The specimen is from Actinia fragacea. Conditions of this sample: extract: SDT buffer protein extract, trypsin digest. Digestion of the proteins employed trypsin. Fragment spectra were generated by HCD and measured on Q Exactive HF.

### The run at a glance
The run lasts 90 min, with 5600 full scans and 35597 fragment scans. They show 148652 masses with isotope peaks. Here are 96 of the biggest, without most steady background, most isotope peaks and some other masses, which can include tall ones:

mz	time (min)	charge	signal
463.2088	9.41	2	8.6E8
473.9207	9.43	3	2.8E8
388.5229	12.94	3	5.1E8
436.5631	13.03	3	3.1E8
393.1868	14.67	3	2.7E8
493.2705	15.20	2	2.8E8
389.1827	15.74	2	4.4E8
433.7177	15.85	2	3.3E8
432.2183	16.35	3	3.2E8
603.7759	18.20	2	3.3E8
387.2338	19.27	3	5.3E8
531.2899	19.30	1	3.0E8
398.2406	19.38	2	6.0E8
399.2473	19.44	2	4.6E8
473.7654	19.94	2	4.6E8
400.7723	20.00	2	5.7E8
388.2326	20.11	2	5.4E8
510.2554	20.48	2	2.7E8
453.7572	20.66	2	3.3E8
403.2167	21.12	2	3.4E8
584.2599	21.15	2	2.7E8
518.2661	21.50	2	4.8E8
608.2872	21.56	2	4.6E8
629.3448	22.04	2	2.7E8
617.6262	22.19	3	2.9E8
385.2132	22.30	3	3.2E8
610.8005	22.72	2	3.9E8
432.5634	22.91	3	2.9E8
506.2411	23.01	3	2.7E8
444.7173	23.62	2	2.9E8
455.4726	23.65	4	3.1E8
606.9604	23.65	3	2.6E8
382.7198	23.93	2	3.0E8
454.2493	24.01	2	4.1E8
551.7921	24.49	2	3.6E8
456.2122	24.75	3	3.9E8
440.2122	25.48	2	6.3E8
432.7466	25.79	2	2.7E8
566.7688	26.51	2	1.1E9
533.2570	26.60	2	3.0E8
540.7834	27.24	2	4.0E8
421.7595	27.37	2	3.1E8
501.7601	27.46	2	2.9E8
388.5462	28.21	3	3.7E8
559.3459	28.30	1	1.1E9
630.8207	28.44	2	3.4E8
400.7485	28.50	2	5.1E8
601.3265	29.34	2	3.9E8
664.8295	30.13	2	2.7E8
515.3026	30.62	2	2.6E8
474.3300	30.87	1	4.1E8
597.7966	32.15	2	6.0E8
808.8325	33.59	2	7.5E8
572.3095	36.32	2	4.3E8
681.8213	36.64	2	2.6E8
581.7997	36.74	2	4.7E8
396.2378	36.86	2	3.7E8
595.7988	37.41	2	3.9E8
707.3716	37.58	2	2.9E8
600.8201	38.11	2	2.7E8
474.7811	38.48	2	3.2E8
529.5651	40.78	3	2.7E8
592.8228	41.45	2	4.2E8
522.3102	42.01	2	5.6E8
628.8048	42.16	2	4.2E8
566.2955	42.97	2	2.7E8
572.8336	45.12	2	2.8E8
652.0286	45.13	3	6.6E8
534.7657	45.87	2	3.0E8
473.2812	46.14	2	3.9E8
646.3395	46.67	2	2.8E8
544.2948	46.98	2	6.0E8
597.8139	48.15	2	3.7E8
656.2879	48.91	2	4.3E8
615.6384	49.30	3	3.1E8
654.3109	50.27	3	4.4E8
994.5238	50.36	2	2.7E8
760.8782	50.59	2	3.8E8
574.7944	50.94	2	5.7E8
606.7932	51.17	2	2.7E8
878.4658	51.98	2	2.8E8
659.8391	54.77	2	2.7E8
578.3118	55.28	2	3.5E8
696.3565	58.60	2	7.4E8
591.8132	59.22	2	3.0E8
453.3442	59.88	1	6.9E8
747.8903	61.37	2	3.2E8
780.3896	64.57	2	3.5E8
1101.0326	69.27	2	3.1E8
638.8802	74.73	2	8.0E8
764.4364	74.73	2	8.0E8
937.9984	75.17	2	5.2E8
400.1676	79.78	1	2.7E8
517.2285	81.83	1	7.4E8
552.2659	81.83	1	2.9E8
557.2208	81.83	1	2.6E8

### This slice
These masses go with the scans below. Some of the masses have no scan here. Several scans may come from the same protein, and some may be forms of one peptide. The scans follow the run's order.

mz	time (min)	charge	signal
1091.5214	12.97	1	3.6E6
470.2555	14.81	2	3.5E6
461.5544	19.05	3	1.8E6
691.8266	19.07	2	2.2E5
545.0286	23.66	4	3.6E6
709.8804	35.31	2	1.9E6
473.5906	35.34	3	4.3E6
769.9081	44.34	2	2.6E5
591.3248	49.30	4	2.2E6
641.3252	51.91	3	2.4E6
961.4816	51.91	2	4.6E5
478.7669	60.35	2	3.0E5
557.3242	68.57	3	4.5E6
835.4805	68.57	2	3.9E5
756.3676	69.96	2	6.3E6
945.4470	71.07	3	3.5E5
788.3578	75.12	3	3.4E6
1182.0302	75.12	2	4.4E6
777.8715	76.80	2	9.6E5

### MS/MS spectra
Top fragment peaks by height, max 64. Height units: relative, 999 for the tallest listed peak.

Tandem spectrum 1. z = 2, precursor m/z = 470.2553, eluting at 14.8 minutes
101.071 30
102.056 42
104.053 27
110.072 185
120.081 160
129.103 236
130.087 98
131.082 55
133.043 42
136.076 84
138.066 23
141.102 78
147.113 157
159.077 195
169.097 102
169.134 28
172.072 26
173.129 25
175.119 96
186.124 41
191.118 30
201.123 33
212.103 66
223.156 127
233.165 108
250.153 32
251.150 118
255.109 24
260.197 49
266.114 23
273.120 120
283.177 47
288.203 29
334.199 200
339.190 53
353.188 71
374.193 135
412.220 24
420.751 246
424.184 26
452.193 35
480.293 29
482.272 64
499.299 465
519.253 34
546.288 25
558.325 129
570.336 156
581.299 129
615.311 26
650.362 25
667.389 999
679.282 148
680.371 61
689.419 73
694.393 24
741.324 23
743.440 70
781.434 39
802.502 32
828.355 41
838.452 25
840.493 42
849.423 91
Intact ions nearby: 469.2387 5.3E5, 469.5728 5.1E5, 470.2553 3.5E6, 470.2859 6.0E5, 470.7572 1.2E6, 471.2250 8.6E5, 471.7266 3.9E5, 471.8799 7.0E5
Sequences that fit:
1) TGNPAPNIR (very strong)
Annotation: 667.389 (y6), 499.299 (y4), 334.199 (y6^2+), 159.077 (b2), 570.336 (y5), 273.120 (b3), 169.097 (internal PA), 175.119 (y1), 141.102 (internal PA-CO), 212.103 (internal NP), 482.272 (y4-NH3), 131.082 (a2), 781.434 (y7), 250.153 (y4^2+), 288.203 (y2), 424.184 (b5-NH3), 172.072 (internal GN), 650.362 (y6-NH3), 838.452 (y8), 255.109 (b3-H2O)

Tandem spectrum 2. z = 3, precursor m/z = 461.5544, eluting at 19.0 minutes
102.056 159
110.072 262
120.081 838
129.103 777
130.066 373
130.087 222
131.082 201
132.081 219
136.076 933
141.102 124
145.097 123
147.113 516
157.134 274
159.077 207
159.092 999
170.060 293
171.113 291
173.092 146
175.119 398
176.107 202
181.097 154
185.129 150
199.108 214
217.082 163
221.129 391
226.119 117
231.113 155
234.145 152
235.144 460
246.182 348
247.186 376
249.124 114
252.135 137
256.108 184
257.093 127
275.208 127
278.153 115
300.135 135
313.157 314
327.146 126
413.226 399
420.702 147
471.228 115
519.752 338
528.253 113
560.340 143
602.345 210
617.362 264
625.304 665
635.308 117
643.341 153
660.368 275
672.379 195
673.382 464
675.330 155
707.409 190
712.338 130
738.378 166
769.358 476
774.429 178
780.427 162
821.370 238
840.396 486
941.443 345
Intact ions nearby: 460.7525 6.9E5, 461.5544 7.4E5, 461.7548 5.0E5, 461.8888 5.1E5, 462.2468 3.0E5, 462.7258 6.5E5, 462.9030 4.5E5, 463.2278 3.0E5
Sequences that fit:
1) WSAPTAGSPDHTR (very strong)
Annotation: 159.092 (imm. W), 625.304 (y5), 840.396 (y8), 769.358 (y7), 413.226 (y3), 175.119 (y1), 941.443 (y9), 519.752 (y10^2+), 313.157 (y5^2+), 110.072 (imm. H), 256.108 (b2-H2O), 420.702 (y8^2+), 712.338 (y6), 327.146 (b3-H2O), 471.228 (y9^2+), 528.253 (y4)

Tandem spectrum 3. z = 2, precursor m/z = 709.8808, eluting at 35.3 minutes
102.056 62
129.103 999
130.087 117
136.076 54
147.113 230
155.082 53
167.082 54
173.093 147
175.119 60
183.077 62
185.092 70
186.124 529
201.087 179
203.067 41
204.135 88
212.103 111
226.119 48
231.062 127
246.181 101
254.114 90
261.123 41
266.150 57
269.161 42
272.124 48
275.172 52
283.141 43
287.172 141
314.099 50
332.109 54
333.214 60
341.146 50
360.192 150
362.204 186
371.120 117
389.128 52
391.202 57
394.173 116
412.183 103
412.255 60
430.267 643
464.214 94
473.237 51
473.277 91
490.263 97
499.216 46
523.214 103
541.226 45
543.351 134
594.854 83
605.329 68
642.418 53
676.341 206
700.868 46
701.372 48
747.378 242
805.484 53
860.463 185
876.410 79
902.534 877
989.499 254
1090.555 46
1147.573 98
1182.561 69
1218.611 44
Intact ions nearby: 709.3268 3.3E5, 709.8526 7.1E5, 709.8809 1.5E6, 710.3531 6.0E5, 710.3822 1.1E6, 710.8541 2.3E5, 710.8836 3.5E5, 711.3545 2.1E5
Sequences that fit:
1) DDTGKPYVLPSVK (very strong)
Annotation: 129.103 (y1-H2O), 902.534 (y8), 430.267 (y4), 989.499 (b9), 147.113 (y1), 360.192 (internal PYV), 287.172 (internal TGK), 543.351 (y5), 231.062 (b2), 371.120 (b4-H2O), 130.087 (y1-NH3), 246.181 (y2), 473.277 (internal PYVL), 594.854 (y11^2+), 876.410 (b8), 333.214 (y3), 412.255 (y4-H2O), 136.076 (imm. Y), 332.109 (b3), 805.484 (y7), 642.418 (y6), 389.128 (b4), 314.099 (b3-H2O), 701.372 (precursor-NH3^2+), 499.216 (b5-H2O), 269.161 (internal TGK-H2O), 203.067 (a2)

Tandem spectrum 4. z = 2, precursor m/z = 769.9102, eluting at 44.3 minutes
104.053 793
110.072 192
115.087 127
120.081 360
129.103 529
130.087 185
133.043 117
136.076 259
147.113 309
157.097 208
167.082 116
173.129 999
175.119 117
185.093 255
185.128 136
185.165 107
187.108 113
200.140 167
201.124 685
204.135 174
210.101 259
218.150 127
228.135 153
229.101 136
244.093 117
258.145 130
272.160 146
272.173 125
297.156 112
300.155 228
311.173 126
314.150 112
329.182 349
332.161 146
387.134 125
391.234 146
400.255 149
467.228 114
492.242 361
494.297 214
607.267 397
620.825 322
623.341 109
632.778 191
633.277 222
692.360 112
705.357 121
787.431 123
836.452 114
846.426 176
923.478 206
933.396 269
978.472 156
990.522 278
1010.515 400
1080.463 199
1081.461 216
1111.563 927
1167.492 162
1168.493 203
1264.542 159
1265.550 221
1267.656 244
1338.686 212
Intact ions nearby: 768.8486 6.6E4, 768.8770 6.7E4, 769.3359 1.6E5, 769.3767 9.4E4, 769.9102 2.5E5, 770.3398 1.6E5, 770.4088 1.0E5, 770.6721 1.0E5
Sequences that fit:
1) SIAGVTSSNVEYLAK (very strong)
Annotation: 173.129 (a2), 1111.563 (y10), 201.124 (b2), 129.103 (y1-H2O), 1010.515 (y9), 329.182 (b4), 147.113 (y1), 136.076 (imm. Y), 1267.656 (y12), 494.297 (y4), 1338.686 (y13), 923.478 (y8), 130.087 (y1-NH3), 200.140 (y2-H2O), 228.135 (internal AGV), 272.160 (b3), 258.145 (internal GVT), 218.150 (y2), 311.173 (b4-H2O), 836.452 (y7), 623.341 (y5)

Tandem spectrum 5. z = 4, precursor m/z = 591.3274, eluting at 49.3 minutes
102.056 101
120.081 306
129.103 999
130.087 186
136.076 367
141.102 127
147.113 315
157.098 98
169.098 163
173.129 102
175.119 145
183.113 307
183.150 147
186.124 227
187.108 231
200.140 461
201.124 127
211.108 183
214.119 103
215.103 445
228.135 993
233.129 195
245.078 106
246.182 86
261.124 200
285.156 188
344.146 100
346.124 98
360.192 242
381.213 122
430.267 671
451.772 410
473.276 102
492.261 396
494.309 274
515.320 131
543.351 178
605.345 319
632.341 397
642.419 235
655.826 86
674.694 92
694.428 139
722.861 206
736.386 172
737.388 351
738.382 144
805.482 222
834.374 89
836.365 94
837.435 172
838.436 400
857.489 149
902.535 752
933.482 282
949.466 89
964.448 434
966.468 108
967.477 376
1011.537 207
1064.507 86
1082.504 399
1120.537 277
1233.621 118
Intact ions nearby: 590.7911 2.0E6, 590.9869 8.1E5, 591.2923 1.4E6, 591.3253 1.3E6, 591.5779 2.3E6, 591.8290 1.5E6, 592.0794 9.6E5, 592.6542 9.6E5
Against scan 3, the neutral mass is about 943.53 Da heavier. The peaks in common include scan 3's y1, y2, y4, y5, y6, y7 and y8.
Sequences that fit:
1) INLGVGAYRDDTGKPYVLPSVK (strong)
Annotation: 129.103 (y1-H2O), 228.135 (b2), 902.535 (y8), 430.267 (y4), 200.140 (a2), 451.772 (y8^2+), 136.076 (imm. Y), 147.113 (y1), 360.192 (internal PYV), 642.419 (y6), 805.482 (y7), 1011.537 (y19^2+), 285.156 (internal NLG), 130.087 (y1-NH3), 211.108 (b2-NH3), 543.351 (y5), 381.213 (b4-NH3), 214.119 (internal GVG), 473.276 (internal PYVL), 674.694 (y19^3+), 246.182 (y2)
Another precursor seems to contribute: VDETMLSMVR, 2+, precursor 590.79. Ions: 175.119 (y1), 215.103 (b2), 344.146 (b3), 492.261 (y4), 605.345 (y5), 736.386 (y6), 837.435 (y7)

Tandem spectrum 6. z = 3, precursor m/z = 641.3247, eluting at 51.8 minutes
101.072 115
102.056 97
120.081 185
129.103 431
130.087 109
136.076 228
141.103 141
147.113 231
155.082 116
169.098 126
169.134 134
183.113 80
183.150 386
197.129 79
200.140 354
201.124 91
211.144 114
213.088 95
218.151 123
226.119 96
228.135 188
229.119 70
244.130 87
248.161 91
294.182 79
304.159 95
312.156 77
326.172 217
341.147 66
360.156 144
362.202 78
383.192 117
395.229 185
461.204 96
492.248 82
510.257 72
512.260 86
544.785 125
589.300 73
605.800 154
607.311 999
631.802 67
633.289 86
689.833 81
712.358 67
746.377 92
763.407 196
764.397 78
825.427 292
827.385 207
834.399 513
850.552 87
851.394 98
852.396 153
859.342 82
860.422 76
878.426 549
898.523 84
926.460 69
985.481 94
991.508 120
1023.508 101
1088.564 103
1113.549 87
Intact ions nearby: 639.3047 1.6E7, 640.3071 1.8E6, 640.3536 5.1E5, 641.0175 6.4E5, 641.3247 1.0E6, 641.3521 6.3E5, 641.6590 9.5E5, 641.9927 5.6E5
Sequences that fit:
1) NLDKEYAPIDGVPDFTK (very strong)
Annotation: 607.311 (y5), 878.426 (y8), 834.399 (b7), 129.103 (y1-H2O), 183.150 (internal PI-CO), 200.140 (a2), 147.113 (y1), 136.076 (imm. Y), 326.172 (internal PID), 763.407 (y7), 228.135 (b2), 120.081 (imm. F), 395.229 (y3), 360.156 (internal PDF), 141.103 (internal AP-CO), 169.134 (internal VP-CO), 169.098 (internal AP), 544.785 (y10^2+), 991.508 (y9), 383.192 (internal PIDG), 211.144 (internal PI), 130.087 (y1-NH3), 1088.564 (y10), 102.056 (imm. E), 461.204 (internal EYAP), 304.159 (y5^2+), 213.088 (internal PD), 746.377 (y7-NH3), 248.161 (y2), 201.124 (internal LD-CO), 244.130 (internal DK), 492.248 (y4-H2O), 197.129 (internal VP), 312.156 (internal VPD), 860.422 (y8-H2O), 589.300 (y5-H2O), 510.257 (y4), 229.119 (internal LD)

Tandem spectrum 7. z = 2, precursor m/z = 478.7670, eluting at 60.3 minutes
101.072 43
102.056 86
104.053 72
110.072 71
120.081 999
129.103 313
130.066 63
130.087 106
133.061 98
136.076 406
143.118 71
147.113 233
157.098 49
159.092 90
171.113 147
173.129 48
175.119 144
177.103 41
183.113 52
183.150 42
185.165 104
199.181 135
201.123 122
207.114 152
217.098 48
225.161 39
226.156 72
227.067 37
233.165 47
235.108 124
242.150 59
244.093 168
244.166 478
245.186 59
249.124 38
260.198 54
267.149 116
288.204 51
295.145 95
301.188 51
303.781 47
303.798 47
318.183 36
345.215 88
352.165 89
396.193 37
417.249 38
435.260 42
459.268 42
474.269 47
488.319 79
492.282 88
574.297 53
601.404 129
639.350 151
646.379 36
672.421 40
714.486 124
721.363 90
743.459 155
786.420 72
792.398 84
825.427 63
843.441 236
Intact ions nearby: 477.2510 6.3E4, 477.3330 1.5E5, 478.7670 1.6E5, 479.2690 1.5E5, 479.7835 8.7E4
Sequences that fit:
1) LGFFFTPK (very strong)
Annotation: 120.081 (imm. F), 244.166 (y2), 129.103 (y1-H2O), 843.441 (y7), 147.113 (y1), 639.350 (y5), 171.113 (b2), 267.149 (internal FF-CO), 130.087 (y1-NH3), 295.145 (internal FF), 352.165 (internal GFF), 492.282 (y4), 345.215 (y3), 226.156 (y2-H2O), 786.420 (y6), 143.118 (a2), 825.427 (y7-H2O), 474.269 (y4-H2O), 249.124 (internal FT), 396.193 (internal FFT), 318.183 (b3)

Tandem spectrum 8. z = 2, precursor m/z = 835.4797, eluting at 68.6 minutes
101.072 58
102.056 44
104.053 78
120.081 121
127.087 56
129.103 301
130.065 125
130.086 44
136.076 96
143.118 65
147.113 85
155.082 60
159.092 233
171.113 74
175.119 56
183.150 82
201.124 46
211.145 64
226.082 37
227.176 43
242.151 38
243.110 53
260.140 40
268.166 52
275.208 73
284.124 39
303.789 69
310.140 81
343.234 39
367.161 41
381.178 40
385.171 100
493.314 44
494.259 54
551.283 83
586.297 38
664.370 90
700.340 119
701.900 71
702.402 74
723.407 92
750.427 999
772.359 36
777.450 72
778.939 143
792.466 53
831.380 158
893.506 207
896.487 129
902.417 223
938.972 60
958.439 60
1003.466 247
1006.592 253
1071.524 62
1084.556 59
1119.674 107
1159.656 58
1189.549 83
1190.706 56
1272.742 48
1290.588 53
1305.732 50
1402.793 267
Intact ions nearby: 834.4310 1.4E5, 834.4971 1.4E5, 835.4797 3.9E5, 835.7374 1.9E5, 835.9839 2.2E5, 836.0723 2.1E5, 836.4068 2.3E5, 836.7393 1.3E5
Sequences that fit:
1) LGPPDAILGITEAFKK (very strong)
Annotation: 750.427 (y14^2+), 129.103 (y1-H2O), 1402.793 (y13), 1006.592 (y9), 893.506 (y8), 778.939 (y15^2+), 120.081 (imm. F), 1119.674 (y10), 723.407 (y6), 664.370 (b7), 147.113 (y1), 551.283 (b6), 310.140 (internal PPD), 171.113 (b2), 702.402 (y13^2+ 13C), 275.208 (y2), 777.450 (b8), 701.900 (y13^2+), 143.118 (a2), 155.082 (internal GP), 127.087 (internal GP-CO), 1190.706 (y11), 494.259 (internal PPDAI), 268.166 (b3), 1305.732 (y12), 130.086 (y1-NH3), 493.314 (y4), 102.056 (imm. E), 227.176 (internal IL), 367.161 (internal GPPD), 381.178 (internal PPDA), 284.124 (internal PDA)
Another precursor seems to contribute: KIAVGIDNESGMTWTAMNTYFR, 3+, precursor 835.74. Ions: 175.119 (y1), 586.297 (y4), 700.340 (y5), 831.380 (y6), 902.417 (y7), 1003.466 (y8), 1084.556 (b11), 1189.549 (y9), 1290.588 (y10)

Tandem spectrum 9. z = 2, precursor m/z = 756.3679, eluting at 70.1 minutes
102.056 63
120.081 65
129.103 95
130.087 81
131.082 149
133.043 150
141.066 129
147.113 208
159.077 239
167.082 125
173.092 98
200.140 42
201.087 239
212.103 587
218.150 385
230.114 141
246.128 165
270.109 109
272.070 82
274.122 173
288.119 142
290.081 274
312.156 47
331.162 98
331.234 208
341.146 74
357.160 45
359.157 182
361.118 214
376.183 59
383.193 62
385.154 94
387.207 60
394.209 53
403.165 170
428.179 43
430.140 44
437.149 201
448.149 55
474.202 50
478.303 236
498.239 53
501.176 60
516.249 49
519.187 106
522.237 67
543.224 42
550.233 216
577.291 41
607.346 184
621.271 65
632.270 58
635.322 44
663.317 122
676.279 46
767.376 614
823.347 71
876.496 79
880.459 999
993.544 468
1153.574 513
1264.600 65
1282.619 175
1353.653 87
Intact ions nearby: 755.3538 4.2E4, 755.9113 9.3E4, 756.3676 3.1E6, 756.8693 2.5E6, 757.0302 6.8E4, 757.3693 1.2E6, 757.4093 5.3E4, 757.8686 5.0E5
Sequences that fit:
1) ASAEC[Carbamidomethyl]ILC[Carbamidomethyl]EFIAK (very strong)
Annotation: 880.459 (y7), 767.376 (y6), 212.103 (b3-H2O), 1153.574 (y9), 993.544 (y8), 218.150 (y2), 290.081 (internal EC[Carbamidomethyl]), 201.087 (internal AE), 159.077 (b2), 478.303 (y4), 550.233 (internal LC[Carbamidomethyl]EF), 361.118 (internal AEC[Carbamidomethyl]), 331.234 (y3), 147.113 (y1), 437.149 (internal C[Carbamidomethyl]EF), 607.346 (y5), 359.157 (b4), 1282.619 (y10), 274.122 (internal C[Carbamidomethyl]I), 403.165 (internal EC[Carbamidomethyl]I), 246.128 (internal C[Carbamidomethyl]I-CO), 133.043 (imm. C(cam)), 131.082 (a2), 288.119 (internal SAE), 230.114 (b3), 141.066 (b2-H2O), 270.109 (internal SAE-H2O), 519.187 (b5), 331.162 (a4), 173.092 (internal AE-CO), 129.103 (y1-H2O), 385.154 (internal EC[Carbamidomethyl]I-H2O), 1353.653 (y11), 272.070 (internal EC[Carbamidomethyl]-H2O), 130.087 (y1-NH3), 341.146 (b4-H2O), 1264.600 (y10-H2O), 120.081 (imm. F), 102.056 (imm. E), 501.176 (b5-H2O), 387.207 (internal C[Carbamidomethyl]IL), 632.270 (b6), 448.149 (internal SAEC[Carbamidomethyl]), 474.202 (internal AEC[Carbamidomethyl]I), 516.249 (internal EC[Carbamidomethyl]IL), 200.140 (y2-H2O), 577.291 (y9^2+)

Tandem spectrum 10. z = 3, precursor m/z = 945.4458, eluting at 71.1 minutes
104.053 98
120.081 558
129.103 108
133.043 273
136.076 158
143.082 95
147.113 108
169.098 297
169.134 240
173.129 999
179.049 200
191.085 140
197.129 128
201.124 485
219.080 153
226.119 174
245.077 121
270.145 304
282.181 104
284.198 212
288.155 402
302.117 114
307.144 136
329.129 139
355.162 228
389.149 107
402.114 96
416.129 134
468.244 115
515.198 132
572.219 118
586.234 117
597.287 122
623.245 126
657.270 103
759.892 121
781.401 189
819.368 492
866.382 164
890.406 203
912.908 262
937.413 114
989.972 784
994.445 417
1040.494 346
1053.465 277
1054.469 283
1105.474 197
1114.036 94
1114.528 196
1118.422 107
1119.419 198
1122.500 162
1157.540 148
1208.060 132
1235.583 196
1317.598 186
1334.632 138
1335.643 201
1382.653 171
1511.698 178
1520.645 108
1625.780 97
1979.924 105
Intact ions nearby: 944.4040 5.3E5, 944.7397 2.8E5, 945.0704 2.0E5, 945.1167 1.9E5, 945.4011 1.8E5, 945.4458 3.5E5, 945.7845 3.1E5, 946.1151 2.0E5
Sequences that fit:
1) SISMTSFTPQEIEFLQGAGNEMC[Carbamidomethyl]KK picked at isotope +1 (very strong)
Annotation: 173.129 (a2), 989.972 (y17^2+), 120.081 (imm. F), 201.124 (b2), 994.445 (y9), 288.155 (b3), 1040.494 (y18^2+), 270.145 (b3-H2O), 133.043 (imm. C(cam)), 355.162 (internal PQE), 1105.474 (y10-NH3), 1235.583 (y11), 1114.528 (y19^2+ 13C), 1511.698 (y13), 226.119 (internal PQ), 1382.653 (y12), 866.382 (y7), 1122.500 (y10), 219.080 (internal SM), 1157.540 (y20^2+), 191.085 (internal SM-CO), 1208.060 (y21^2+), 597.287 (internal PQEIE), 468.244 (internal PQEI), 937.413 (y8), 129.103 (y1-H2O), 147.113 (y1), 104.053 (imm. M), 1114.036 (y19^2+)

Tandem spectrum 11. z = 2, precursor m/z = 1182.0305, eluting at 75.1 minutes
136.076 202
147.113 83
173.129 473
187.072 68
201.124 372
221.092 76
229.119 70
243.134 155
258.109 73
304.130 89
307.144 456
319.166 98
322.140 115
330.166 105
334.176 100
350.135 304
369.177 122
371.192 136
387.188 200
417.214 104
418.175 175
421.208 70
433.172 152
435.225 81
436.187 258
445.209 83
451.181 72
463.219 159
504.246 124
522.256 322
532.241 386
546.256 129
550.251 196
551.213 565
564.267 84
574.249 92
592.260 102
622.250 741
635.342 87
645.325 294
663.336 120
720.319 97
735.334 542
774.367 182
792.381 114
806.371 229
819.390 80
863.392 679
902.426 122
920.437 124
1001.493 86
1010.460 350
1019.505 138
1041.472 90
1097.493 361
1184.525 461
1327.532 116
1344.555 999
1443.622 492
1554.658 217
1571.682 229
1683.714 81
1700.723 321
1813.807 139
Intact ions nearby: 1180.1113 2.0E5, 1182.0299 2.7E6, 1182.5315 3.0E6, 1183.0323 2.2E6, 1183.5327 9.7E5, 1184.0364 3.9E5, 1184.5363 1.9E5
Sequences that fit:
1) TVEGYLEQVC[Carbamidomethyl]SSFGALADEC[Carbamidomethyl]K (very strong)
Annotation: 1344.555 (y12), 622.250 (y5), 863.392 (y8), 551.213 (y4), 735.334 (y6), 1443.622 (y13), 173.129 (a2), 1184.525 (y11), 307.144 (y2), 532.241 (b5-H2O), 201.124 (b2), 1097.493 (y10), 1010.460 (y9), 522.256 (a5), 1700.723 (y15), 350.135 (internal EGY), 645.325 (b6-H2O), 436.187 (y3), 806.371 (y7), 1571.682 (y14), 1554.658 (y14-NH3), 136.076 (imm. Y), 387.188 (b4), 550.251 (b5), 774.367 (b7-H2O), 418.175 (y3-H2O), 463.219 (internal EGYL), 243.134 (internal LE), 1813.807 (y16), 1019.505 (b9), 371.192 (internal LEQ), 920.437 (b8), 369.177 (b4-H2O), 902.426 (b8-H2O), 663.336 (b6), 1327.532 (y12-NH3), 322.140 (internal SSF), 792.381 (b7), 330.166 (b3), 334.176 (internal GYL), 304.130 (internal SSF-H2O), 635.342 (a6), 1001.493 (b9-H2O), 147.113 (y1), 1683.714 (y15-NH3), 221.092 (internal GY), 258.109 (internal EQ), 229.119 (internal VE), 187.072 (internal EG)

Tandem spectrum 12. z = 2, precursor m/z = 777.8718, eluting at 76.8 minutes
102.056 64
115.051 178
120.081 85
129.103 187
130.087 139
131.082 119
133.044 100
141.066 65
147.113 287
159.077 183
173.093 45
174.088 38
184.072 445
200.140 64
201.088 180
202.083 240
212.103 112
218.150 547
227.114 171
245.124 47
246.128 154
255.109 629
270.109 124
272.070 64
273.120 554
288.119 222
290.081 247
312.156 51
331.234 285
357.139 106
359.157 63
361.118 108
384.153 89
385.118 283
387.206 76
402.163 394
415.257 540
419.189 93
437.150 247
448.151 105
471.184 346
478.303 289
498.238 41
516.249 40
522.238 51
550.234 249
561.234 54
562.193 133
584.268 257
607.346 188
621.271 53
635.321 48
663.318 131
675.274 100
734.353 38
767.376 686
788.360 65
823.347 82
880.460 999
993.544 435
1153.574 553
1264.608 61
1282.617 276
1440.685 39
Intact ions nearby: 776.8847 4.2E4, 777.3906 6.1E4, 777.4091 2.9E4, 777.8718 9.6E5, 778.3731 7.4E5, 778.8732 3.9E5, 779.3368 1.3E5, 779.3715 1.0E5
Against scan 9, the neutral mass is about 43.01 Da heavier. Recurring here: scan 9's y3, y4, y5, y6, y7, y8, y9 and y10. Shifted by that mass: scan 9's b2 to 202.083, b3 to 273.120, b4 to 402.163, b5 to 562.193, b6 to 675.274.
Sequences that fit:
1) [Carbamyl]-ASAEC[Carbamidomethyl]ILC[Carbamidomethyl]EFIAK (strong)
Annotation: 880.460 (y7), 767.376 (y6), 255.109 (b3-H2O), 273.120 (b3), 1153.574 (y9), 218.150 (y2), 184.072 (b2-H2O), 993.544 (y8), 402.163 (b4), 478.303 (y4), 147.113 (y1), 331.234 (y3), 1282.617 (y10), 550.234 (internal LC[Carbamidomethyl]EF), 290.081 (internal EC[Carbamidomethyl]), 437.150 (internal C[Carbamidomethyl]EF), 202.083 (b2), 288.119 (internal SAE), 607.346 (y5), 129.103 (y1-H2O), 159.077 (internal SA), 201.088 (internal AE), 115.051 (b1), 130.087 (y1-NH3), 562.193 (b5), 270.109 (internal SAE-H2O), 131.082 (internal SA-CO), 361.118 (internal AEC[Carbamidomethyl]), 448.151 (internal SAEC[Carbamidomethyl]), 675.274 (b6), 133.044 (imm. C(cam)), 384.153 (b4-H2O), 120.081 (imm. F), 387.206 (internal C[Carbamidomethyl]IL), 788.360 (b7), 141.066 (internal SA-H2O), 200.140 (y2-H2O), 272.070 (internal EC[Carbamidomethyl]-H2O), 102.056 (imm. E), 1264.608 (y10-H2O), 245.124 (a3), 173.093 (internal AE-CO), 516.249 (internal EC[Carbamidomethyl]IL), 1440.685 (y12), 174.088 (a2)

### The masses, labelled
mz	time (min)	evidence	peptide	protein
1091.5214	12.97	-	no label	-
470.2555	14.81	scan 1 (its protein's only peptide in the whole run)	TGNPAPNIR	DMBT1-like protein isoform X1 (A0A6P8IXF9) (rests on one peptide)
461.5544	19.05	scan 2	WSAPTAGSPDHTR	POU domain protein (A0A6P8HLY4)
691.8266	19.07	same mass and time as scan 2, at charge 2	WSAPTAGSPDHTR	POU domain protein (A0A6P8HLY4)
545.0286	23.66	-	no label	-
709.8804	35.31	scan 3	DDTGKPYVLPSVK	Aspartate aminotransferase, mitochondrial (A0A6P8H6T5)
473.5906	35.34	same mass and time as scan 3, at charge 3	DDTGKPYVLPSVK	Aspartate aminotransferase, mitochondrial (A0A6P8H6T5)
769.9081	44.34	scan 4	SIAGVTSSNVEYLAK	Aspartate aminotransferase, mitochondrial (A0A6P8H6T5)
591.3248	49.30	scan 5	INLGVGAYRDDTGKPYVLPSVK	Aspartate aminotransferase, mitochondrial (A0A6P8H6T5)
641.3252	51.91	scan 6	NLDKEYAPIDGVPDFTK	Aspartate aminotransferase, mitochondrial (A0A6P8H6T5)
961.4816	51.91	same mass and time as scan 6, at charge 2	NLDKEYAPIDGVPDFTK	Aspartate aminotransferase, mitochondrial (A0A6P8H6T5)
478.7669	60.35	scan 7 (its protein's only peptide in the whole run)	LGFFFTPK	receptor protein-tyrosine kinase (A0A6P8I9C8) (rests on one peptide)
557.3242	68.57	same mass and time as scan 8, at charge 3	LGPPDAILGITEAFKK	Aspartate aminotransferase, mitochondrial (A0A6P8H6T5)
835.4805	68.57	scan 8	LGPPDAILGITEAFKK	Aspartate aminotransferase, mitochondrial (A0A6P8H6T5)
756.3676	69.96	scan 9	ASAEC[Carbamidomethyl]ILC[Carbamidomethyl]EFIAK	Prosaposin-like (A0A6P8I3B0)
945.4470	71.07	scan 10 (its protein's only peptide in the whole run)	SISMTSFTPQEIEFLQGAGNEMC[Carbamidomethyl]KK picked at isotope +1	Arf-GAP domain and FG repeat-containing protein 1-like (A0A6P8IRM5) (rests on one peptide)
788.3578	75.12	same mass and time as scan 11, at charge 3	TVEGYLEQVC[Carbamidomethyl]SSFGALADEC[Carbamidomethyl]K	Prosaposin-like (A0A6P8I3B0)
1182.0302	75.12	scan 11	TVEGYLEQVC[Carbamidomethyl]SSFGALADEC[Carbamidomethyl]K	Prosaposin-like (A0A6P8I3B0)
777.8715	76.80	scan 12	[Carbamyl]-ASAEC[Carbamidomethyl]ILC[Carbamidomethyl]EFIAK	Prosaposin-like (A0A6P8I3B0)

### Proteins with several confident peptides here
- Scans 3, 4, 5, 6 and 8: 5 peptides of Aspartate aminotransferase, mitochondrial (LOC116288528, A0A6P8H6T5, Actinia tenebrosa). These scans cover residues 34-49, 56-77, 87-103 and 260-274 of its 281 residues.
- Scans 9, 11 and 12: 2 peptides of Prosaposin-like (LOC116298099, A0A6P8I3B0, Actinia tenebrosa). These scans cover residues 85-105 and 176-188 of its 398 residues.